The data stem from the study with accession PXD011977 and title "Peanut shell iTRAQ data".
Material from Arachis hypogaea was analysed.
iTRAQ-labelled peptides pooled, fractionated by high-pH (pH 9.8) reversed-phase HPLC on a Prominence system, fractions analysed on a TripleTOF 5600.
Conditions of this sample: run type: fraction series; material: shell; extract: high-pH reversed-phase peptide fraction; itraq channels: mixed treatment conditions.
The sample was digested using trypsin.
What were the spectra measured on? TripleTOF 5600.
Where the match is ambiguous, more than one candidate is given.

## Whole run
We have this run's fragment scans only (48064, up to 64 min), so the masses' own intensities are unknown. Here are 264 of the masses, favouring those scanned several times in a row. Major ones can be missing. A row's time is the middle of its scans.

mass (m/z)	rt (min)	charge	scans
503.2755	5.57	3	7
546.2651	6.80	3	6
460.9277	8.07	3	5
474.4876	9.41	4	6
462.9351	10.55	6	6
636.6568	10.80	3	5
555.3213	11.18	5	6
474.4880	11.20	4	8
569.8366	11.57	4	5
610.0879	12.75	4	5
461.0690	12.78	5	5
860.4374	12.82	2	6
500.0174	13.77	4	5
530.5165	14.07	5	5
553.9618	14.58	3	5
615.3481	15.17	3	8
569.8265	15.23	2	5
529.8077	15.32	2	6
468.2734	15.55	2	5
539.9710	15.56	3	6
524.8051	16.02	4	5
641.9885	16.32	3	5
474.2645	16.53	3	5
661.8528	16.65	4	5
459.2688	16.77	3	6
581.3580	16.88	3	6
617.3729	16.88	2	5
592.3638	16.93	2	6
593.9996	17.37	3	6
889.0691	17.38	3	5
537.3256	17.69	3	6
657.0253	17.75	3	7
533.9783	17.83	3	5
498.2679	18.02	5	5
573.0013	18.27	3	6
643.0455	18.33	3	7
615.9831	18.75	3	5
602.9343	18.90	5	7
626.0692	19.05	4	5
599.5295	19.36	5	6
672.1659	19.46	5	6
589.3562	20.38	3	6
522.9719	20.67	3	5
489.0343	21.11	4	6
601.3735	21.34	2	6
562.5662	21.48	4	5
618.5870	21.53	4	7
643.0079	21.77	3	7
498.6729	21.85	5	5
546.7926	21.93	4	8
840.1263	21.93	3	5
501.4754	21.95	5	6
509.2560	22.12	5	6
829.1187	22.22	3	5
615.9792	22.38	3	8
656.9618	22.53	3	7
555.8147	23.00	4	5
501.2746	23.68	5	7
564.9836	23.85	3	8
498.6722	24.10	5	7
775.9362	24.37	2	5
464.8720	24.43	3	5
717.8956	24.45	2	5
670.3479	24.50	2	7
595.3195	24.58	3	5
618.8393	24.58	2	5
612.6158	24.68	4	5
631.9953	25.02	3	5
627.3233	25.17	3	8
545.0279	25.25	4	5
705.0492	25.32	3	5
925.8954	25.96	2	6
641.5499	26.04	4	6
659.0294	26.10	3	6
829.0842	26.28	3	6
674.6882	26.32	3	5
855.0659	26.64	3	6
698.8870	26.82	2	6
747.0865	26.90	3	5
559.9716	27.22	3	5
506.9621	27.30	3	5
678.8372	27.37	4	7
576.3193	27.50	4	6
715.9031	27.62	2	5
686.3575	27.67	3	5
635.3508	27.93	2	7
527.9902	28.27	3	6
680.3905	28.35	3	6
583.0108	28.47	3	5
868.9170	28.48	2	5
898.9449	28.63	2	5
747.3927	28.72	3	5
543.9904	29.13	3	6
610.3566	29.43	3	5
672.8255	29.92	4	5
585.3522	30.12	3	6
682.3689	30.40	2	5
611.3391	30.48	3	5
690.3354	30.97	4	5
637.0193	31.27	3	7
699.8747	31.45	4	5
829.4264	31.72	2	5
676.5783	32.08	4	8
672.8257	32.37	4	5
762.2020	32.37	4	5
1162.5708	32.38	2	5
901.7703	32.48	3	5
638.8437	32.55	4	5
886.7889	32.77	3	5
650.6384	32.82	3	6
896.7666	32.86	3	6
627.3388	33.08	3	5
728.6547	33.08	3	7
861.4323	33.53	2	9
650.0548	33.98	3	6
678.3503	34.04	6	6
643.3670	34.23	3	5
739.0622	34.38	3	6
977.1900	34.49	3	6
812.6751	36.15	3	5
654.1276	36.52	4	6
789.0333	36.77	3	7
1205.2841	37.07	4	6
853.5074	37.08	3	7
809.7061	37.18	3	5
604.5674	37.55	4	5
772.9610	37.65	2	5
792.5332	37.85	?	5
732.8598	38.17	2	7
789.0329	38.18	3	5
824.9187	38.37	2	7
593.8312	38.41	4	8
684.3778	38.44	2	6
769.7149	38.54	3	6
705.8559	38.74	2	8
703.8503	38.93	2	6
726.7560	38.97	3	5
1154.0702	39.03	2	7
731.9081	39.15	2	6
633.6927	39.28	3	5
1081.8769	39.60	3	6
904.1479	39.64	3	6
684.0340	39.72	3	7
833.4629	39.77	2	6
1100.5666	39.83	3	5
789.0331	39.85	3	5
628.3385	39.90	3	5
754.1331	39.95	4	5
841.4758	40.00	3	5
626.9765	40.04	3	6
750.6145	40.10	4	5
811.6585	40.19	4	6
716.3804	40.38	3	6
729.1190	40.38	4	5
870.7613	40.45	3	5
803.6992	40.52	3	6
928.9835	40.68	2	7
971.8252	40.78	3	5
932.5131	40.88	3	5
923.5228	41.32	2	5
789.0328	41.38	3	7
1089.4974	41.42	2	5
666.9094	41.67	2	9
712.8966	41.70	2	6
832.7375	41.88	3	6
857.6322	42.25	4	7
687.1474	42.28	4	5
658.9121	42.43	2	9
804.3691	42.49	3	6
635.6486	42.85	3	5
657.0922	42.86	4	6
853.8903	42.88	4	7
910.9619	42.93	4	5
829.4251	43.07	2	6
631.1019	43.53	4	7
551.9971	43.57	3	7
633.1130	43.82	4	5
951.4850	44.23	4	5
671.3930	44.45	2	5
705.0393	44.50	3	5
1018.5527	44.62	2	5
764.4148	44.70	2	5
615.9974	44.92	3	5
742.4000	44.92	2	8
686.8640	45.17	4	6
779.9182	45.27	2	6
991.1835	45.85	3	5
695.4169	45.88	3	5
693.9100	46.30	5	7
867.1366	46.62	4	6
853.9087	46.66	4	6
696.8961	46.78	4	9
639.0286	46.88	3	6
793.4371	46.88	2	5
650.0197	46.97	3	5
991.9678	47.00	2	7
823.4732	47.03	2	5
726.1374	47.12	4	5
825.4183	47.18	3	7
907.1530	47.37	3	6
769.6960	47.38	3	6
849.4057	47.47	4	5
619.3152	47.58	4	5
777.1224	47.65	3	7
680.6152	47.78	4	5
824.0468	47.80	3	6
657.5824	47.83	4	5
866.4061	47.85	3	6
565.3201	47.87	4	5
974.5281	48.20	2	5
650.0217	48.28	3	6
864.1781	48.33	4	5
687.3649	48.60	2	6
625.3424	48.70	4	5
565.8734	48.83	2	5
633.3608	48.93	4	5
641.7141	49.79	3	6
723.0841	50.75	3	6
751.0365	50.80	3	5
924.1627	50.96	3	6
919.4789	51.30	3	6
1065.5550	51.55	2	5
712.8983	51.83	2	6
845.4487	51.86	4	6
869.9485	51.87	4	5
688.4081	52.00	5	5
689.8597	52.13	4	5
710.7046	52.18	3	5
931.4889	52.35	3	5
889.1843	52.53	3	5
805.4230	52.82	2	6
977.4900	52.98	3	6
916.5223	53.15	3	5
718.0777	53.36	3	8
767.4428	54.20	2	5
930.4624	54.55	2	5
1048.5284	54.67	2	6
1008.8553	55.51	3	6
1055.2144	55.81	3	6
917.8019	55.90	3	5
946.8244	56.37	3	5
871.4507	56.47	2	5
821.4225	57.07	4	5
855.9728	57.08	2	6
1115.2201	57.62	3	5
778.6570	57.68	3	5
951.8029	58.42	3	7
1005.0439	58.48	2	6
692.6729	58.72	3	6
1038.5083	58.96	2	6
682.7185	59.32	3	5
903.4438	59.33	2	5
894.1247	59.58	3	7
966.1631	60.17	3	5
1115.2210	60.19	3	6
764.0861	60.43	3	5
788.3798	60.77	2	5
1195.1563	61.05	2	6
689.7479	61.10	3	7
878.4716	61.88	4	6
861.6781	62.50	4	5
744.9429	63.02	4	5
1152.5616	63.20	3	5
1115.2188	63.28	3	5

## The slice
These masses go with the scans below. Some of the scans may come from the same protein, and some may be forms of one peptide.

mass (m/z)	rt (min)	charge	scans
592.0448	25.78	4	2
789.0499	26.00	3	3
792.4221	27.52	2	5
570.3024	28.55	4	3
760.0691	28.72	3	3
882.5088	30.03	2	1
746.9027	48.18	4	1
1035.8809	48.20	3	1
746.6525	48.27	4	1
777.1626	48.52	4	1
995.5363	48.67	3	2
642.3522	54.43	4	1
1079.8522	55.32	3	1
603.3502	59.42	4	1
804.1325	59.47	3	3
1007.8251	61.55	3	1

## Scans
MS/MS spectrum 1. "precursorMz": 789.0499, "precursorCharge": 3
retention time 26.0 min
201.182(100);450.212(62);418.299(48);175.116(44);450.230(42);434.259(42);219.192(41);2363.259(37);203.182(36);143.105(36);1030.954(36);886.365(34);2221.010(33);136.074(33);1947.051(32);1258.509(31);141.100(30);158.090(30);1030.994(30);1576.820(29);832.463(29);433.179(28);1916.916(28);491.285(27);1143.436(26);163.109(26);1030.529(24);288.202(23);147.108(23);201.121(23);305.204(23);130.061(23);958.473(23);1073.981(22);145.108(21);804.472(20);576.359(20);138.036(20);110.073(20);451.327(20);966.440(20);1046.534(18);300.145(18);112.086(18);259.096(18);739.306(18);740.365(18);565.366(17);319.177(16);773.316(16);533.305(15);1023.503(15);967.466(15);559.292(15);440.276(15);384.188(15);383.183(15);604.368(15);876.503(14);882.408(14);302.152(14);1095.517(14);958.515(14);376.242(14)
Fragment ions: 158.090 y1-NH3, 175.116 y1, 302.152 y3-NH3, 319.177 y3, 433.179 y4-NH3, 434.259 b1, 450.212 y4, 491.285 b2, 576.359 a3, 604.368 b3, 739.306 y7, 804.472 b5, 886.365 y8, 958.473 b14^2, 966.440 y17^2, 1258.509 y11
Candidate: (itraq8)-EGLTVFRDQEFSSDMGSR
Certainty: very strong, 99%
Protein: Puromycin-sensitive aminopeptidase (Ahy_A03g012627, A0A445DU18)

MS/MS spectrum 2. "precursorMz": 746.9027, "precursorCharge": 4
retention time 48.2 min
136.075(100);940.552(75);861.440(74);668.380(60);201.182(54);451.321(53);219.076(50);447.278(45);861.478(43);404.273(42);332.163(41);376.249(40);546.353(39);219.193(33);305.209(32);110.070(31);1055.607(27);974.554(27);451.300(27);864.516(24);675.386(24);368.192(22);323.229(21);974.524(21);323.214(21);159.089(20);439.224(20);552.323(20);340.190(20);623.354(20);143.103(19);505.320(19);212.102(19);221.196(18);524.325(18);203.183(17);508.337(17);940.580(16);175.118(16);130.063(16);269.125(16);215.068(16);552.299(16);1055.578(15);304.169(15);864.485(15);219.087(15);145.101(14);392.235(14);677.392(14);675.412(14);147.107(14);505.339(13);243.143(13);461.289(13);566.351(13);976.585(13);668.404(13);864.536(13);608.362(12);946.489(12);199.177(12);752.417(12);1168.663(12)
Fragment ions: 136.075 immonium Y, 305.209 tag ion, 368.192 y4-NH3^2, 392.235 b1, 451.321 y1, 505.320 b2, 508.337 y2, 623.354 y3, 668.380 b3, 752.417 y4, 864.516 b5
Candidate: (itraq8)-SLYPVLLSN(deam)GNLLEEGDLEN(deam)GK(itraq8)
Certainty: moderate, 65%
Protein: Puromycin-sensitive aminopeptidase (Ahy_A03g012627, A0A445DU18), if the peptide is right

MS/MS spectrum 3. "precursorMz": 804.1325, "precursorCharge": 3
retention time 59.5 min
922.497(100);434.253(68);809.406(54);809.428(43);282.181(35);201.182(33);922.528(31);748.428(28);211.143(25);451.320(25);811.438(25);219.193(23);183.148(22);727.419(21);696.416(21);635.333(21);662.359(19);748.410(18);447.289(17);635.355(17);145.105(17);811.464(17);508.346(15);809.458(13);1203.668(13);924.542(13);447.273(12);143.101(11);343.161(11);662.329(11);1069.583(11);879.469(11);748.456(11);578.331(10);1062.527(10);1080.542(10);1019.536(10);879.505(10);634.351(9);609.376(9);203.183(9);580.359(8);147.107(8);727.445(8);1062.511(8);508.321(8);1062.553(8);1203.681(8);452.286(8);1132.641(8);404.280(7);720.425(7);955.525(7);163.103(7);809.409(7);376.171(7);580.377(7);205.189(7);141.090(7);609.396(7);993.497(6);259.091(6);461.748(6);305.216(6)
Fragment ions: 282.181 internal PIA, 305.216 tag ion, 376.171 internal PMF, 434.253 b1, 451.320 y1, 452.286 internal PIALG, 508.346 y2, 609.396 y3, 634.351 a3, 662.359 b3, 696.416 y4, 809.409 b4, 811.438 y5, 922.497 b5, 924.542 y6, 1019.536 b6, 1132.641 b7, 1203.681 b8
Candidate: (itraq8)-EPMFIPIALGLLDSTGK(itraq8)
Certainty: very strong, 99%
Protein: Puromycin-sensitive aminopeptidase (Ahy_A03g012627, A0A445DU18)

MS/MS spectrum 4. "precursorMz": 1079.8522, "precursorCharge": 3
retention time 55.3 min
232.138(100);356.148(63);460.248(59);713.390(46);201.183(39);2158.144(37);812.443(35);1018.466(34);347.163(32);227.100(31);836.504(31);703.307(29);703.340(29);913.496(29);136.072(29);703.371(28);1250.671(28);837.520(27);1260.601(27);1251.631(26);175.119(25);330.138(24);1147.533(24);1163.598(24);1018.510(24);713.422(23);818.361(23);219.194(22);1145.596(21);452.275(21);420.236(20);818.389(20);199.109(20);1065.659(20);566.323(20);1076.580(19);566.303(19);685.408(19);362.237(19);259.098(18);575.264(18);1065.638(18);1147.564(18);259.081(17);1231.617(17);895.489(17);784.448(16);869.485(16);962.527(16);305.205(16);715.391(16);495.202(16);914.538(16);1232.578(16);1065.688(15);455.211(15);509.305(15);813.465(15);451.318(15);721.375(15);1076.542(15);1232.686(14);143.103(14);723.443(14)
Fragment ions: 175.119 y1, 232.138 y2, 330.138 y3-NH3, 347.163 y3, 362.237 b1, 455.211 internal PEEV, 460.248 y4, 509.305 b2, 566.323 b3, 703.340 y7, 713.390 b4, 818.361 y8, 895.489 b6-H2O, 913.496 b6, 1018.466 y10, 1076.580 b7, 1145.596 b8-H2O, 1147.533 y11, 1163.598 b8, 1260.601 y12
Candidate: (itraq8)-GFGFVTYSSPEEVNSAIESLDGADLN(deam)GR selected as M+1
Certainty: moderate, 70%
Runners-up: (itraq8)-GFGFVTYSSPEEVN(deam)SAIESLDGADLN(deam)GR (very weak, 15%)
Protein: RRM domain-containing protein (Ahy_A02g005501, A0A445E6X1)

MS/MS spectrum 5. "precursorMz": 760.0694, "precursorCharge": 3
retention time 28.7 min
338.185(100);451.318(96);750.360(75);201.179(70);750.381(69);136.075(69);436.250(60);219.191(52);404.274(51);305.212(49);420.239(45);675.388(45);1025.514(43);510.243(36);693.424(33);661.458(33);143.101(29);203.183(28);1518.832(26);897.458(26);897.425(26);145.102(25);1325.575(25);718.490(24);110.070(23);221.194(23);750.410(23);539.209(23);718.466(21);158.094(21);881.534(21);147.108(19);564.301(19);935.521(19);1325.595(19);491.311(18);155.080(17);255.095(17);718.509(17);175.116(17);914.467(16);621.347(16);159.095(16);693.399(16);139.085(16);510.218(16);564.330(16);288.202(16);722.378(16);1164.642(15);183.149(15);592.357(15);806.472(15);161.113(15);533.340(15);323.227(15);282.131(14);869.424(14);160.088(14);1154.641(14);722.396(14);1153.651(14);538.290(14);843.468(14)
Fragment ions: 136.075 immonium Y, 305.212 tag ion, 436.250 b1, 451.318 y1, 564.301 b2, 661.458 y3, 718.466 y4, 722.378 a4, 750.381 b4, 881.534 y5, 897.458 b5, 1025.514 b6, 1154.641 y8
Candidate: (itraq8)-MQGEFQVTN(deam)GYGPLK(itraq8)
Certainty: strong, 85%
Runners-up: (itraq8)-MQGEFQVTNGYGPLK(itraq8) selected as M+1 (very weak, 5%)
Protein: Uncharacterized protein (Ahy_A07g036323, A0A445CFV6)

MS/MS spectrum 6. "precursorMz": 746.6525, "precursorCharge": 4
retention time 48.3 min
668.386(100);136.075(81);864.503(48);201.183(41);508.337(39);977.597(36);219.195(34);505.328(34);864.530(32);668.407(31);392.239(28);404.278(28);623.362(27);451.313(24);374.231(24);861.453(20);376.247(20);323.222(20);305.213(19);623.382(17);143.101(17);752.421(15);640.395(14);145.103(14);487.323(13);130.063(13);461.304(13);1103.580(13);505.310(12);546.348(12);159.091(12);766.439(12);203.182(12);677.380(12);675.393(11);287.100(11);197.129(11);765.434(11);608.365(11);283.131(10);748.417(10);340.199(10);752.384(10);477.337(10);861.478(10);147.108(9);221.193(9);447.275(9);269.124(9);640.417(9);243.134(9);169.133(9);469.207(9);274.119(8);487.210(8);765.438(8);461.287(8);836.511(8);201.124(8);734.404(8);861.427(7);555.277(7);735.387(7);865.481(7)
Fragment ions: 136.075 immonium Y, 243.134 internal LE, 392.239 b1, 451.313 y1, 477.337 a2, 487.323 b2-H2O, 505.328 b2, 508.337 y2, 623.362 y3, 640.395 a3, 668.386 b3, 734.404 y4-H2O, 735.387 y4-NH3, 752.384 y11-H2O^2, 752.421 y4, 765.438 b4, 836.511 a5, 864.503 b5, 865.481 y5, 977.597 b6
Candidate: (itraq8)-SLYPVLLSNGNLLEEGDLEN(deam)GK(itraq8)
Certainty: very strong, 99%
Protein: Puromycin-sensitive aminopeptidase (Ahy_A03g012627, A0A445DU18)

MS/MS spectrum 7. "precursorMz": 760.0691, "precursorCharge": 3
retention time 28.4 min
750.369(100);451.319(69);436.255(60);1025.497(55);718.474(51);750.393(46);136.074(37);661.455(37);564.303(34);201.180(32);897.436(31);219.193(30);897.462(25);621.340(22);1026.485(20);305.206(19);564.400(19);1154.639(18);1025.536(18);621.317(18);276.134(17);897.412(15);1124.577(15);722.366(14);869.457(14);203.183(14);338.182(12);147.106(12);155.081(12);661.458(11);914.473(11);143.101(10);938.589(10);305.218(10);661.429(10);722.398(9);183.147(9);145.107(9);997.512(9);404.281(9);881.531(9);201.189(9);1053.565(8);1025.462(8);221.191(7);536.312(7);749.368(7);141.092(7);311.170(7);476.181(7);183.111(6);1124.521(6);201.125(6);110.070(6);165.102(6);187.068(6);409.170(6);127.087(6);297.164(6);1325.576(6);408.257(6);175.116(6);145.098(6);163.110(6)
The same precursor as scan 5 and at about the same time. Recurring here: scan 5's b2, b4, b6, y1, y3, y4, y5 and y8.
Fragment ions: 127.087 internal GP-CO, 136.074 immonium Y, 155.081 internal GP, 276.134 internal FQ, 408.257 a1, 436.255 b1, 451.319 y1, 536.312 a2, 564.303 b2, 564.400 y2, 621.340 b3, 661.455 y3, 718.474 y4, 750.369 b4, 881.531 y5, 897.436 b5, 1025.497 b6, 1124.577 b7, 1154.639 y8
Candidate: (itraq8)-MQGEFQVTN(deam)GYGPLK(itraq8)
Certainty: strong, 95%
Protein: Uncharacterized protein (Ahy_A07g036323, A0A445CFV6)

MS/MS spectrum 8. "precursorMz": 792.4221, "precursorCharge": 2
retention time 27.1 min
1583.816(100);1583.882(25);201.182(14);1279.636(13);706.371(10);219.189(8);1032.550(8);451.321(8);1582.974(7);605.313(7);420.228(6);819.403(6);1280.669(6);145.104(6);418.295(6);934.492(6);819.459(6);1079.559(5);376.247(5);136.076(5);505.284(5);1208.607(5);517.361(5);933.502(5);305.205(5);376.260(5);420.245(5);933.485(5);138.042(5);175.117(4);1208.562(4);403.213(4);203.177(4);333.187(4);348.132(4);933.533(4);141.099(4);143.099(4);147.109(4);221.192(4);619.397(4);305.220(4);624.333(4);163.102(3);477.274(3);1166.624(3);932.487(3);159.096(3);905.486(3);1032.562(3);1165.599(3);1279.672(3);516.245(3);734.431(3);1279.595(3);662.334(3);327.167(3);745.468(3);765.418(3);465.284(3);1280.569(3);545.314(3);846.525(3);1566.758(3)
Fragment ions: 175.117 y1, 376.247 b1, 403.213 y3, 505.284 b2, 819.403 y7, 932.487 y8, 1079.559 y9, 1208.607 y10
Candidate: (itraq8)-AEFLSTVENNR
Certainty: strong, 90%
Protein: Puromycin-sensitive aminopeptidase (Ahy_A03g012627, A0A445DU18)

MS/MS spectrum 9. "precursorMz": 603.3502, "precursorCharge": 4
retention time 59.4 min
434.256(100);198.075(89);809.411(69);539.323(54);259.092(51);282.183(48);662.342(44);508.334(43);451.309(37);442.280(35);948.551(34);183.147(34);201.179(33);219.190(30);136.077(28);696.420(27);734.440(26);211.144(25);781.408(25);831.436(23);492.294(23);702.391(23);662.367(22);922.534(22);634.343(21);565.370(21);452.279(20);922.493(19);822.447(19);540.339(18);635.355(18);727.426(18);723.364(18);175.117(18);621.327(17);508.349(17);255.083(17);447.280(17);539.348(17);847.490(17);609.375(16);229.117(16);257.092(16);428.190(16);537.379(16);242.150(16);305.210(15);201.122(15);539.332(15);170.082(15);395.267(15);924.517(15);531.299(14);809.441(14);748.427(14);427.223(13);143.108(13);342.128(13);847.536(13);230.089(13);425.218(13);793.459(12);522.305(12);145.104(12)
The same neutral mass as scan 3, in a different charge state and at about the same time. The peaks in common include that scan's b1, b4, b5, y1, y2 and y4.
Fragment ions: 242.150 internal ALG, 305.210 tag ion, 434.256 b1, 451.309 y1, 452.279 internal PIALG, 508.334 y2, 531.299 b2, 609.375 y3, 634.343 a3, 662.342 b3, 696.420 y4, 781.408 a4, 809.411 b4, 922.493 b5, 924.517 y6
Candidate: (itraq8)-EPMFIPIALGLLDSTGK(itraq8)
Certainty: very strong, 99%
Protein: Puromycin-sensitive aminopeptidase (Ahy_A03g012627, A0A445DU18)

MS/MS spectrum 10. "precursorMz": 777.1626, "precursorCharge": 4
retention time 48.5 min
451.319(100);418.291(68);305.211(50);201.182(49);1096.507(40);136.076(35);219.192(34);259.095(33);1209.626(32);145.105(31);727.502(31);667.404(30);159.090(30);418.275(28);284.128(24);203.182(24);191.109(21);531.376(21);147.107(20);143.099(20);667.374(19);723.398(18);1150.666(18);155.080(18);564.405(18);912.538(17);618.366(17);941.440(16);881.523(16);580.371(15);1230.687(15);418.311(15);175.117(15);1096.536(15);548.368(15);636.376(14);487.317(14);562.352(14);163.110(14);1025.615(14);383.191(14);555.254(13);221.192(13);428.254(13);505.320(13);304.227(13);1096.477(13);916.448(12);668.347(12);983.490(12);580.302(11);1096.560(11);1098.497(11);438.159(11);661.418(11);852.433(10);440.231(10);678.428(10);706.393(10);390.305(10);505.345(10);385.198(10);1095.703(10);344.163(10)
Fragment ions: 136.076 immonium Y, 305.211 tag ion, 383.191 internal PGEV, 390.305 a1, 418.291 b1, 451.319 y1, 487.317 b2-H2O, 505.320 b2, 562.352 y2-H2O, 580.371 y2, 618.366 b3-H2O, 636.376 b3, 667.404 y3, 723.398 b4, 852.433 b5, 881.523 y5, 1096.507 b7, 1230.687 y8
Candidate: (itraq8)-ISMSEEDLLNGPGEVYSVTLSEK(itraq8)
Certainty: strong, 90%
Protein: Plastocyanin (Ahy_A08g037709, A0A445BRM4)

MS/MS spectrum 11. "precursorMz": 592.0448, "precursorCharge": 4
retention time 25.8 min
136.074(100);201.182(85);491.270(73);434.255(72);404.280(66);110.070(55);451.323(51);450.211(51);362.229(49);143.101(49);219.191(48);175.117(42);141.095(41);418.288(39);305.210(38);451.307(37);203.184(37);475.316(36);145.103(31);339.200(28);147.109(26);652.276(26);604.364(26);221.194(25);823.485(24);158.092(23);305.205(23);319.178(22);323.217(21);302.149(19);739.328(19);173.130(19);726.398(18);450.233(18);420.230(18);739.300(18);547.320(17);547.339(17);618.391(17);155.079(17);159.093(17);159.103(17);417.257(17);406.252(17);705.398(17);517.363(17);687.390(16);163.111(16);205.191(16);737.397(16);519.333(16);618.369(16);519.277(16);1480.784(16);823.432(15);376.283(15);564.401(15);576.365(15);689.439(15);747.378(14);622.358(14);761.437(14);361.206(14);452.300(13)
The same neutral mass as scan 1, in a different charge state and at about the same time. Recurring here: that scan's b1, b3, y1, y3, y4 and y7.
Fragment ions: 158.092 y1-NH3, 175.117 y1, 302.149 y3-NH3, 305.210 tag ion, 319.178 y3, 434.255 b1, 450.211 y4, 491.270 b2, 576.365 a3, 604.364 b3, 652.276 y6, 687.390 b4-H2O, 705.398 b4, 739.300 y7
Candidate: (itraq8)-EGLTVFRDQEFSSDMGSR
Certainty: strong, 90%
Protein: Puromycin-sensitive aminopeptidase (Ahy_A03g012627, A0A445DU18)

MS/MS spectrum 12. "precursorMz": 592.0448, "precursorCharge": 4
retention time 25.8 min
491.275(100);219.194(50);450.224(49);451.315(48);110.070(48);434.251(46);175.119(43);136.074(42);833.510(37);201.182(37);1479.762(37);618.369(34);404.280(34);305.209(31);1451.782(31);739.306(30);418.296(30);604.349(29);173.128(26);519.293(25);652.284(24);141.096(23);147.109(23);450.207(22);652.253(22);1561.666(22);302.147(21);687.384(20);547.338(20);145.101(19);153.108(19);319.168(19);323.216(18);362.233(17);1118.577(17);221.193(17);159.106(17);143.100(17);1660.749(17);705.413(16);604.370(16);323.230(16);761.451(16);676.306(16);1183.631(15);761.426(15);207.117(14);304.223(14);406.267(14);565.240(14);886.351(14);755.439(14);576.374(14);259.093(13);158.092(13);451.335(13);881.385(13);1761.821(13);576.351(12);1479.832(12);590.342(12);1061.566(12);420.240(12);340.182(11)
The same precursor as scan 11 and at about the same time. Recurring here: scan 11's b1, b2, b3, b4, y1, y4, y6 and y7.
Fragment ions: 158.092 y1-NH3, 175.119 y1, 302.147 y3-NH3, 319.168 y3, 406.267 a1, 434.251 b1, 450.207 y4, 491.275 b2, 565.240 y5, 576.374 a3, 604.370 b3, 652.284 y6, 687.384 b4-H2O, 705.413 b4, 739.306 y7, 881.385 y15^2, 1451.782 a10, 1479.762 b10, 1561.666 y13, 1660.749 y14
Candidate: (itraq8)-EGLTVFRDQEFSSDMGSR
Certainty: strong, 90%
Protein: Puromycin-sensitive aminopeptidase (Ahy_A03g012627, A0A445DU18)

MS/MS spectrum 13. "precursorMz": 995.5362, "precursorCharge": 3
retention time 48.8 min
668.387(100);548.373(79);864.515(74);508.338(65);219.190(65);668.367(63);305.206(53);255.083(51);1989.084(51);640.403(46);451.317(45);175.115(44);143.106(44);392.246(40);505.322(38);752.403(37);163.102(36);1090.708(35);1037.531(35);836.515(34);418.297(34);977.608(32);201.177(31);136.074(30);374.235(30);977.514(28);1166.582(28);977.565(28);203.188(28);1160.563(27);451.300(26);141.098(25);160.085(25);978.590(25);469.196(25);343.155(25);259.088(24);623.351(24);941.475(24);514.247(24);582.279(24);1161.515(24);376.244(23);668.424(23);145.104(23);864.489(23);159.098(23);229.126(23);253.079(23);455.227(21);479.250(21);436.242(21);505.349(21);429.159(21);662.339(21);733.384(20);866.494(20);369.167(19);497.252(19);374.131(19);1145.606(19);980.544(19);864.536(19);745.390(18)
Against scan 6, this peptide measures about 1.01 Da heavier. The peaks in common include that scan's b1, b2, b3, b5, b6, y1 and y2.
Fragment ions: 136.074 immonium Y, 374.131 internal SN(deam)GN, 392.246 b1, 451.317 y1, 505.322 b2, 508.338 y2, 640.403 a3, 668.387 b3, 752.403 y4, 836.515 a5, 864.515 b5, 977.608 b6, 1037.531 y7, 1166.582 y8
Candidate: (itraq8)-SLYPVLLSN(deam)GNLLEEGDLEN(deam)GK(itraq8)
Certainty: weak, 60%
Runners-up: (itraq8)-SLYPVLLSNGNLLEEGDLEN(deam)GK(itraq8) selected as M+1 (very weak, 15%); (itraq8)-SLYPVLLSNGN(deam)LLEEGDLEN(deam)GK(itraq8) (very weak, 5%)
Protein: Puromycin-sensitive aminopeptidase (Ahy_A03g012627, A0A445DU18)

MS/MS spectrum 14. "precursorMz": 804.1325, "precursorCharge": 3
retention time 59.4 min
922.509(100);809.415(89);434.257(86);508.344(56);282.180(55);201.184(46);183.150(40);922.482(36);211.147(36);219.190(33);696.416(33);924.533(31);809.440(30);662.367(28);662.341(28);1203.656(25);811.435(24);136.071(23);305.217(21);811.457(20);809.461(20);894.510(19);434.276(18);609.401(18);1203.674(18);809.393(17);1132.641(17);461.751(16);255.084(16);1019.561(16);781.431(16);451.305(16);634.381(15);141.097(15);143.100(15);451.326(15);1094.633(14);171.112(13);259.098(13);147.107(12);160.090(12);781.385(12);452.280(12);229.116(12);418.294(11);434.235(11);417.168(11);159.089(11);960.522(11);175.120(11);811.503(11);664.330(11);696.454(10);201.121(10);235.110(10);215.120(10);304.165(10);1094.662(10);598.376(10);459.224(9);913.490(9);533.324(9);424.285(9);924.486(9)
The same precursor as scan 3 and at about the same time. The peaks in common include that scan's b5, b7, b8, y1, y2, y4, y5 and y6.
Fragment ions: 282.180 internal PIA, 434.257 b1, 451.326 y1, 508.344 y2, 662.341 b3, 696.416 y4, 809.415 b4, 811.457 y5, 894.510 a5, 922.509 b5, 924.533 y6, 1019.561 b6, 1094.633 y8, 1132.641 b7, 1203.674 b8
Candidate: (itraq8)-EPMFIPIALGLLDSTGK(itraq8)
Certainty: very strong, 99%
Protein: Puromycin-sensitive aminopeptidase (Ahy_A03g012627, A0A445DU18)

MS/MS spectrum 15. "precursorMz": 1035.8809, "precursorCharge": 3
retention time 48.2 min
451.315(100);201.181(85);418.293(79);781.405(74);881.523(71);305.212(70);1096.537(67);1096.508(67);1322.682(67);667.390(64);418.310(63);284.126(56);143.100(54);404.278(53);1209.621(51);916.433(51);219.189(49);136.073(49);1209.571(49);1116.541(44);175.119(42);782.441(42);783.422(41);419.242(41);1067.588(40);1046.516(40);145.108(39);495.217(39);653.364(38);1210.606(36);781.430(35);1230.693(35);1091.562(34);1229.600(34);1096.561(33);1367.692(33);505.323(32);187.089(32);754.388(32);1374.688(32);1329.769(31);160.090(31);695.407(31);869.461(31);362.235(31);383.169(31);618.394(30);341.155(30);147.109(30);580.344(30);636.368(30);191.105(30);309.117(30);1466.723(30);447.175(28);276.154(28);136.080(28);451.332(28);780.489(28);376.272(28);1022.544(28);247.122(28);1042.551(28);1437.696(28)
Same neutral mass as scan 10, at another charge and at about the same time. The peaks in common include scan 10's b1, b2, b3, b7, y1, y3, y5 and y8.
Fragment ions: 284.126 internal PGE, 305.212 tag ion, 418.293 b1, 451.315 y1, 505.323 b2, 636.368 b3, 667.390 y3, 780.489 y4, 881.523 y5, 1096.508 b7, 1209.621 b8, 1230.693 y8, 1322.682 b9, 1329.769 y9
Candidate: (itraq8)-ISMSEEDLLNGPGEVYSVTLSEK(itraq8)
Certainty: very strong, 99%
Protein: Plastocyanin (Ahy_A08g037709, A0A445BRM4)

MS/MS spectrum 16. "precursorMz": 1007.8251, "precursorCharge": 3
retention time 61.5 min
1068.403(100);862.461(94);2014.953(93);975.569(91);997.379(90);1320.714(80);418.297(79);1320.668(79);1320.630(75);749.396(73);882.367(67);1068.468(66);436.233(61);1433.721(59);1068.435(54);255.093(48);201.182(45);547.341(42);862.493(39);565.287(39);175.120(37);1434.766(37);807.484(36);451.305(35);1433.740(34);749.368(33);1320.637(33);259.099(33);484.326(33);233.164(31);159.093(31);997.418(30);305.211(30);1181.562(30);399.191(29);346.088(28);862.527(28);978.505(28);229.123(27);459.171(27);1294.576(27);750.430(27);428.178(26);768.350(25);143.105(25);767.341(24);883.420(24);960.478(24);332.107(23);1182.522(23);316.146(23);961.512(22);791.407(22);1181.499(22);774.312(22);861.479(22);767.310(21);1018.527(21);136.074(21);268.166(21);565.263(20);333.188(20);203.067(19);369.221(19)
Fragment ions: 175.120 y1, 305.211 tag ion, 332.107 internal ESD, 346.088 internal DDD, 418.297 b1, 436.233 y3, 459.171 internal IDDD, 547.341 b2, 565.263 y4, 749.396 b4, 767.341 y6, 862.493 b5, 882.367 y7, 975.569 b6, 997.379 y8, 1068.435 y9, 1181.499 y10, 1294.576 y11, 1320.637 b9, 1433.740 b10
Candidate: (itraq8)-LESDLIDDDLFFLLAN(deam)DSDEFNR
Certainty: very strong, 99%
Protein: Puromycin-sensitive aminopeptidase (Ahy_A03g012627, A0A445DU18)

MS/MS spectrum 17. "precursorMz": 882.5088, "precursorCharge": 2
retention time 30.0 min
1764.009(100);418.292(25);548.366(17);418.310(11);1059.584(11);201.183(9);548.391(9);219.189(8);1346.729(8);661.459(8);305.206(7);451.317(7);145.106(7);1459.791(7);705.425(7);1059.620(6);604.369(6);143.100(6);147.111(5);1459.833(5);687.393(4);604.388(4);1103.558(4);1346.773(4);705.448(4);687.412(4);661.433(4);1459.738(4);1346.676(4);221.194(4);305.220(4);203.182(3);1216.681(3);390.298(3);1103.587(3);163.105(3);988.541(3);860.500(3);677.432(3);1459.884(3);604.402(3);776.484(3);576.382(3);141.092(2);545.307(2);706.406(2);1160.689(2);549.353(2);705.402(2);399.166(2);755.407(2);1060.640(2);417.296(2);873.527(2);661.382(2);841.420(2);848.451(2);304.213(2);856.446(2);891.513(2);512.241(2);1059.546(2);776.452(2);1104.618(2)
Fragment ions: 390.298 a1, 418.292 b1, 451.317 y1, 548.366 y2, 576.382 a2, 604.369 b2, 661.459 y3, 677.432 a3, 687.412 b3-H2O, 705.425 b3, 776.484 y4, 873.527 b5, 891.513 y5, 988.541 b6, 1059.584 y7, 1103.558 b7, 1346.729 y9, 1764.009 parent
Candidate: (itraq8)-IWTPADDLPK(itraq8)
Certainty: very strong, 99%
Protein: a variant or close relative of Puromycin-sensitive aminopeptidase (Ahy_A03g012627, A0A445DU18)

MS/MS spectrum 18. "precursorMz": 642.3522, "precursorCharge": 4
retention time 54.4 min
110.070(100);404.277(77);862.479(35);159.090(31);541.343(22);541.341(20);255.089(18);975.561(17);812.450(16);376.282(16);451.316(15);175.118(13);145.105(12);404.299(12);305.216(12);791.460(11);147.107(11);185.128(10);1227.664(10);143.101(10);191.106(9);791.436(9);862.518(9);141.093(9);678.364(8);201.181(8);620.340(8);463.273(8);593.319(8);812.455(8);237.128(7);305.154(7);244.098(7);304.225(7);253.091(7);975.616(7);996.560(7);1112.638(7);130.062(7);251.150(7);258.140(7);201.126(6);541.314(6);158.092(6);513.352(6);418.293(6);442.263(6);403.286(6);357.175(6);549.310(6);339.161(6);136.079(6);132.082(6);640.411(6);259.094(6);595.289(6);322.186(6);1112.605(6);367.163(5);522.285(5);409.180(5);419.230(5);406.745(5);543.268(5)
Fragment ions: 110.070 immonium H, 158.092 y1-NH3, 159.090 immonium W, 175.118 y1, 185.128 internal LA, 251.150 internal HL, 253.091 internal DH, 322.186 y2, 357.175 internal LEN, 376.282 a1, 404.277 b1, 409.180 internal HVGN(deam), 463.273 b6^2, 513.352 a2, 541.341 b2, 549.310 y4, 620.340 b9^2, 640.411 b3, 678.364 y5, 791.436 y6, 812.455 b5, 862.479 y7, 975.561 y8, 996.560 b7, 1112.605 y9, 1227.664 y10
Candidate: (itraq8)-VHVGN(deam)LAWGVDHLALENLFR selected as M+1
Certainty: moderate, 65%
Protein: RRM domain-containing protein (Ahy_A02g005501, A0A445E6X1), if the peptide is right

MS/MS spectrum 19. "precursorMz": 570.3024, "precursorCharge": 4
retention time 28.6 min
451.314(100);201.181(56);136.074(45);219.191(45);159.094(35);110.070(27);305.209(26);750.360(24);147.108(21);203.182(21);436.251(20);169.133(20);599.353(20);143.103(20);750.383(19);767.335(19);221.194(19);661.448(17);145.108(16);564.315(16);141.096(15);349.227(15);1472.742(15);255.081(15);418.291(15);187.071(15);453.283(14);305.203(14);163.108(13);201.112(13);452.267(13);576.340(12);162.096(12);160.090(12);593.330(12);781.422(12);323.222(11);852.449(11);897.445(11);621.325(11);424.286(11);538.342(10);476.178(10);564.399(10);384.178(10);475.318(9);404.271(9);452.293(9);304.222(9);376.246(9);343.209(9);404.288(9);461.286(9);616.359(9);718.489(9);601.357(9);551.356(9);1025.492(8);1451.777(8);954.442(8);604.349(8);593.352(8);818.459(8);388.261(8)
Same neutral mass as scan 7, in a different charge state and at about the same time. Recurring here: that scan's b3, b4, b5, b6, y1, y2, y3 and y4.
Fragment ions: 136.074 immonium Y, 305.209 tag ion, 436.251 b1, 451.314 y1, 564.315 b2, 564.399 y2, 593.330 a3, 621.325 b3, 661.448 y3, 718.489 y4, 750.383 b4, 897.445 b5, 1025.492 b6
Candidate: (itraq8)-MQGEFQVTN(deam)GYGPLK(itraq8)
Certainty: strong, 85%
Protein: Uncharacterized protein (Ahy_A07g036323, A0A445CFV6)

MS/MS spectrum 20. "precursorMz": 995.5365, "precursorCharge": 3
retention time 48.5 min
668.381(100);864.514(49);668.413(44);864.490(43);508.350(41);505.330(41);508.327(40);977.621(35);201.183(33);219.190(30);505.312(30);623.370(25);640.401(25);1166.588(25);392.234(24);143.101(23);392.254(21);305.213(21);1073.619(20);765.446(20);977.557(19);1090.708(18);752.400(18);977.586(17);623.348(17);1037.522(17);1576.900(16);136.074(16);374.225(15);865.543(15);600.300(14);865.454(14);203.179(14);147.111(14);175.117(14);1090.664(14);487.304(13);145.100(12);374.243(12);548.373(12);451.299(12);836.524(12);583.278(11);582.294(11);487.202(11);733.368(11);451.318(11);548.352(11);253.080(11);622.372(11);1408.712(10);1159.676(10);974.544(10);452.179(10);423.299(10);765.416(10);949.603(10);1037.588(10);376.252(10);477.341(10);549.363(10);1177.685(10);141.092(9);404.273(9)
Against scan 6, the neutral mass is about 1.01 Da heavier. The peaks in common include that scan's b2, b3, b4, b5, b6, y1, y2 and y3.
Fragment ions: 136.074 immonium Y, 305.213 tag ion, 423.299 internal PVLL, 451.318 y1, 477.341 a2, 505.330 b2, 508.350 y2, 623.370 y3, 640.401 a3, 668.381 b3, 752.400 y4, 765.446 b4, 836.524 a5, 864.514 b5, 949.603 a6, 977.586 b6, 1037.522 y7, 1090.664 b7, 1166.588 y8, 1408.712 y10, 1576.900 b12
Candidate: (itraq8)-SLYPVLLSN(deam)GNLLEEGDLEN(deam)GK(itraq8)
Certainty: strong, 85%
Runners-up: (itraq8)-SLYPVLLSNGN(deam)LLEEGDLEN(deam)GK(itraq8) (very weak, 10%)
Protein: Puromycin-sensitive aminopeptidase (Ahy_A03g012627, A0A445DU18)

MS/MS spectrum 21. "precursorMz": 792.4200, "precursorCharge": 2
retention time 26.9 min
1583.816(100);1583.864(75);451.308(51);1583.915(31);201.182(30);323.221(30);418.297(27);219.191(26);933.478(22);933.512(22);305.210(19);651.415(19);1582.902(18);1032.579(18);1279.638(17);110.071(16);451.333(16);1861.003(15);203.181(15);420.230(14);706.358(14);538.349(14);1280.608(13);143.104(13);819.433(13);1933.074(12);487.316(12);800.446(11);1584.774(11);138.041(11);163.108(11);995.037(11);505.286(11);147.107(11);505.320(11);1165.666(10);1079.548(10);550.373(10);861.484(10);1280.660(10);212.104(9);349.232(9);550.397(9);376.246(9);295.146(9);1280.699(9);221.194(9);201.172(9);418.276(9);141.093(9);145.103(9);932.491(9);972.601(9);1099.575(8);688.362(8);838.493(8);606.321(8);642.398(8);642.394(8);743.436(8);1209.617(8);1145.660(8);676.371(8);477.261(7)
Fragment ions: 305.210 tag ion, 376.246 b1, 505.286 b2, 932.491 y8, 1079.548 y9
Candidate: (itraq8)-AEFLSTVENNR
Certainty: very weak, 30%
Protein: Puromycin-sensitive aminopeptidase (Ahy_A03g012627, A0A445DU18), if the peptide is right

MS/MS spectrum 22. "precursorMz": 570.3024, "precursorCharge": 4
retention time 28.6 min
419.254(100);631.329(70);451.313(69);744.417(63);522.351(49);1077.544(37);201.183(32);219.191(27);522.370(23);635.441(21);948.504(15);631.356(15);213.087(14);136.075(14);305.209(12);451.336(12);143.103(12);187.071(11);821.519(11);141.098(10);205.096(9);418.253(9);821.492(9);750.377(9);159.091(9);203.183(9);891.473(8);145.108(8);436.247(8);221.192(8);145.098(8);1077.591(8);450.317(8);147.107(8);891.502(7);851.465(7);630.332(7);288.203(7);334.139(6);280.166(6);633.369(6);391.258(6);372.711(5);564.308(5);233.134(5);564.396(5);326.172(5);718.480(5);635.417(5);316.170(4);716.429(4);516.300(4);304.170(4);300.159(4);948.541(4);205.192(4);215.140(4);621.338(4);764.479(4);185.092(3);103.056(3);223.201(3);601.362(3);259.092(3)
Fragment ions: 136.075 immonium Y, 305.209 tag ion, 436.247 b1, 451.313 y1, 564.308 b2, 564.396 y2, 621.338 b3, 718.480 y4, 750.377 b4
Candidate: (itraq8)-MQGEFQVTN(deam)GYGPLK(itraq8)
Certainty: weak, 40%
Protein: Uncharacterized protein (Ahy_A07g036323, A0A445CFV6), if the peptide is right

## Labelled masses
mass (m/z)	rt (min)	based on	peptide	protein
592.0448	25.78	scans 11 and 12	(itraq8)-EGLTVFRDQEFSSDMGSR	Puromycin-sensitive aminopeptidase (A0A445DU18)
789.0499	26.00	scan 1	(itraq8)-EGLTVFRDQEFSSDMGSR	Puromycin-sensitive aminopeptidase (A0A445DU18)
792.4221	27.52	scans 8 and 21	(itraq8)-AEFLSTVENNR	Puromycin-sensitive aminopeptidase (A0A445DU18)
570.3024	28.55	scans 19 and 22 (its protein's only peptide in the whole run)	(itraq8)-MQGEFQVTN(deam)GYGPLK(itraq8)	Uncharacterized protein (A0A445CFV6) (rests on one peptide)
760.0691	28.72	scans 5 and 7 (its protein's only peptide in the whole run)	(itraq8)-MQGEFQVTN(deam)GYGPLK(itraq8)	Uncharacterized protein (A0A445CFV6) (rests on one peptide)
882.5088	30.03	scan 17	(itraq8)-IWTPADDLPK(itraq8)	a variant or close relative of Puromycin-sensitive aminopeptidase (A0A445DU18)
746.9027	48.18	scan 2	(itraq8)-SLYPVLLSN(deam)GNLLEEGDLEN(deam)GK(itraq8) (uncertain)	Puromycin-sensitive aminopeptidase (A0A445DU18), if the peptide is right
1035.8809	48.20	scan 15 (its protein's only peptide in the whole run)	(itraq8)-ISMSEEDLLNGPGEVYSVTLSEK(itraq8)	Plastocyanin (A0A445BRM4) (rests on one peptide)
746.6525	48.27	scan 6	(itraq8)-SLYPVLLSNGNLLEEGDLEN(deam)GK(itraq8)	Puromycin-sensitive aminopeptidase (A0A445DU18)
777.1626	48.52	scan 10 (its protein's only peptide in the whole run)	(itraq8)-ISMSEEDLLNGPGEVYSVTLSEK(itraq8)	Plastocyanin (A0A445BRM4) (rests on one peptide)
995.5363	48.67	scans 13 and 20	(itraq8)-SLYPVLLSN(deam)GNLLEEGDLEN(deam)GK(itraq8) (site uncertain)	Puromycin-sensitive aminopeptidase (A0A445DU18)
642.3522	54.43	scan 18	(itraq8)-VHVGN(deam)LAWGVDHLALENLFR selected as M+1 (uncertain)	RRM domain-containing protein (A0A445E6X1), if the peptide is right
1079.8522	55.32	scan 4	(itraq8)-GFGFVTYSSPEEVNSAIESLDGADLN(deam)GR selected as M+1 (uncertain)	RRM domain-containing protein (A0A445E6X1)
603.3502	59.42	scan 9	(itraq8)-EPMFIPIALGLLDSTGK(itraq8)	Puromycin-sensitive aminopeptidase (A0A445DU18)
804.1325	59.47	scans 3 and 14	(itraq8)-EPMFIPIALGLLDSTGK(itraq8)	Puromycin-sensitive aminopeptidase (A0A445DU18)
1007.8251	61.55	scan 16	(itraq8)-LESDLIDDDLFFLLAN(deam)DSDEFNR	Puromycin-sensitive aminopeptidase (A0A445DU18)

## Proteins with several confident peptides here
- Scans 1, 3, 6, 8, 9, 11, 12, 13, 14, 16, 17 and 20: 6 peptides of Puromycin-sensitive aminopeptidase (Ahy_A03g012627, A0A445DU18) or of its close relatives. Scans 2 and 21 may belong here too.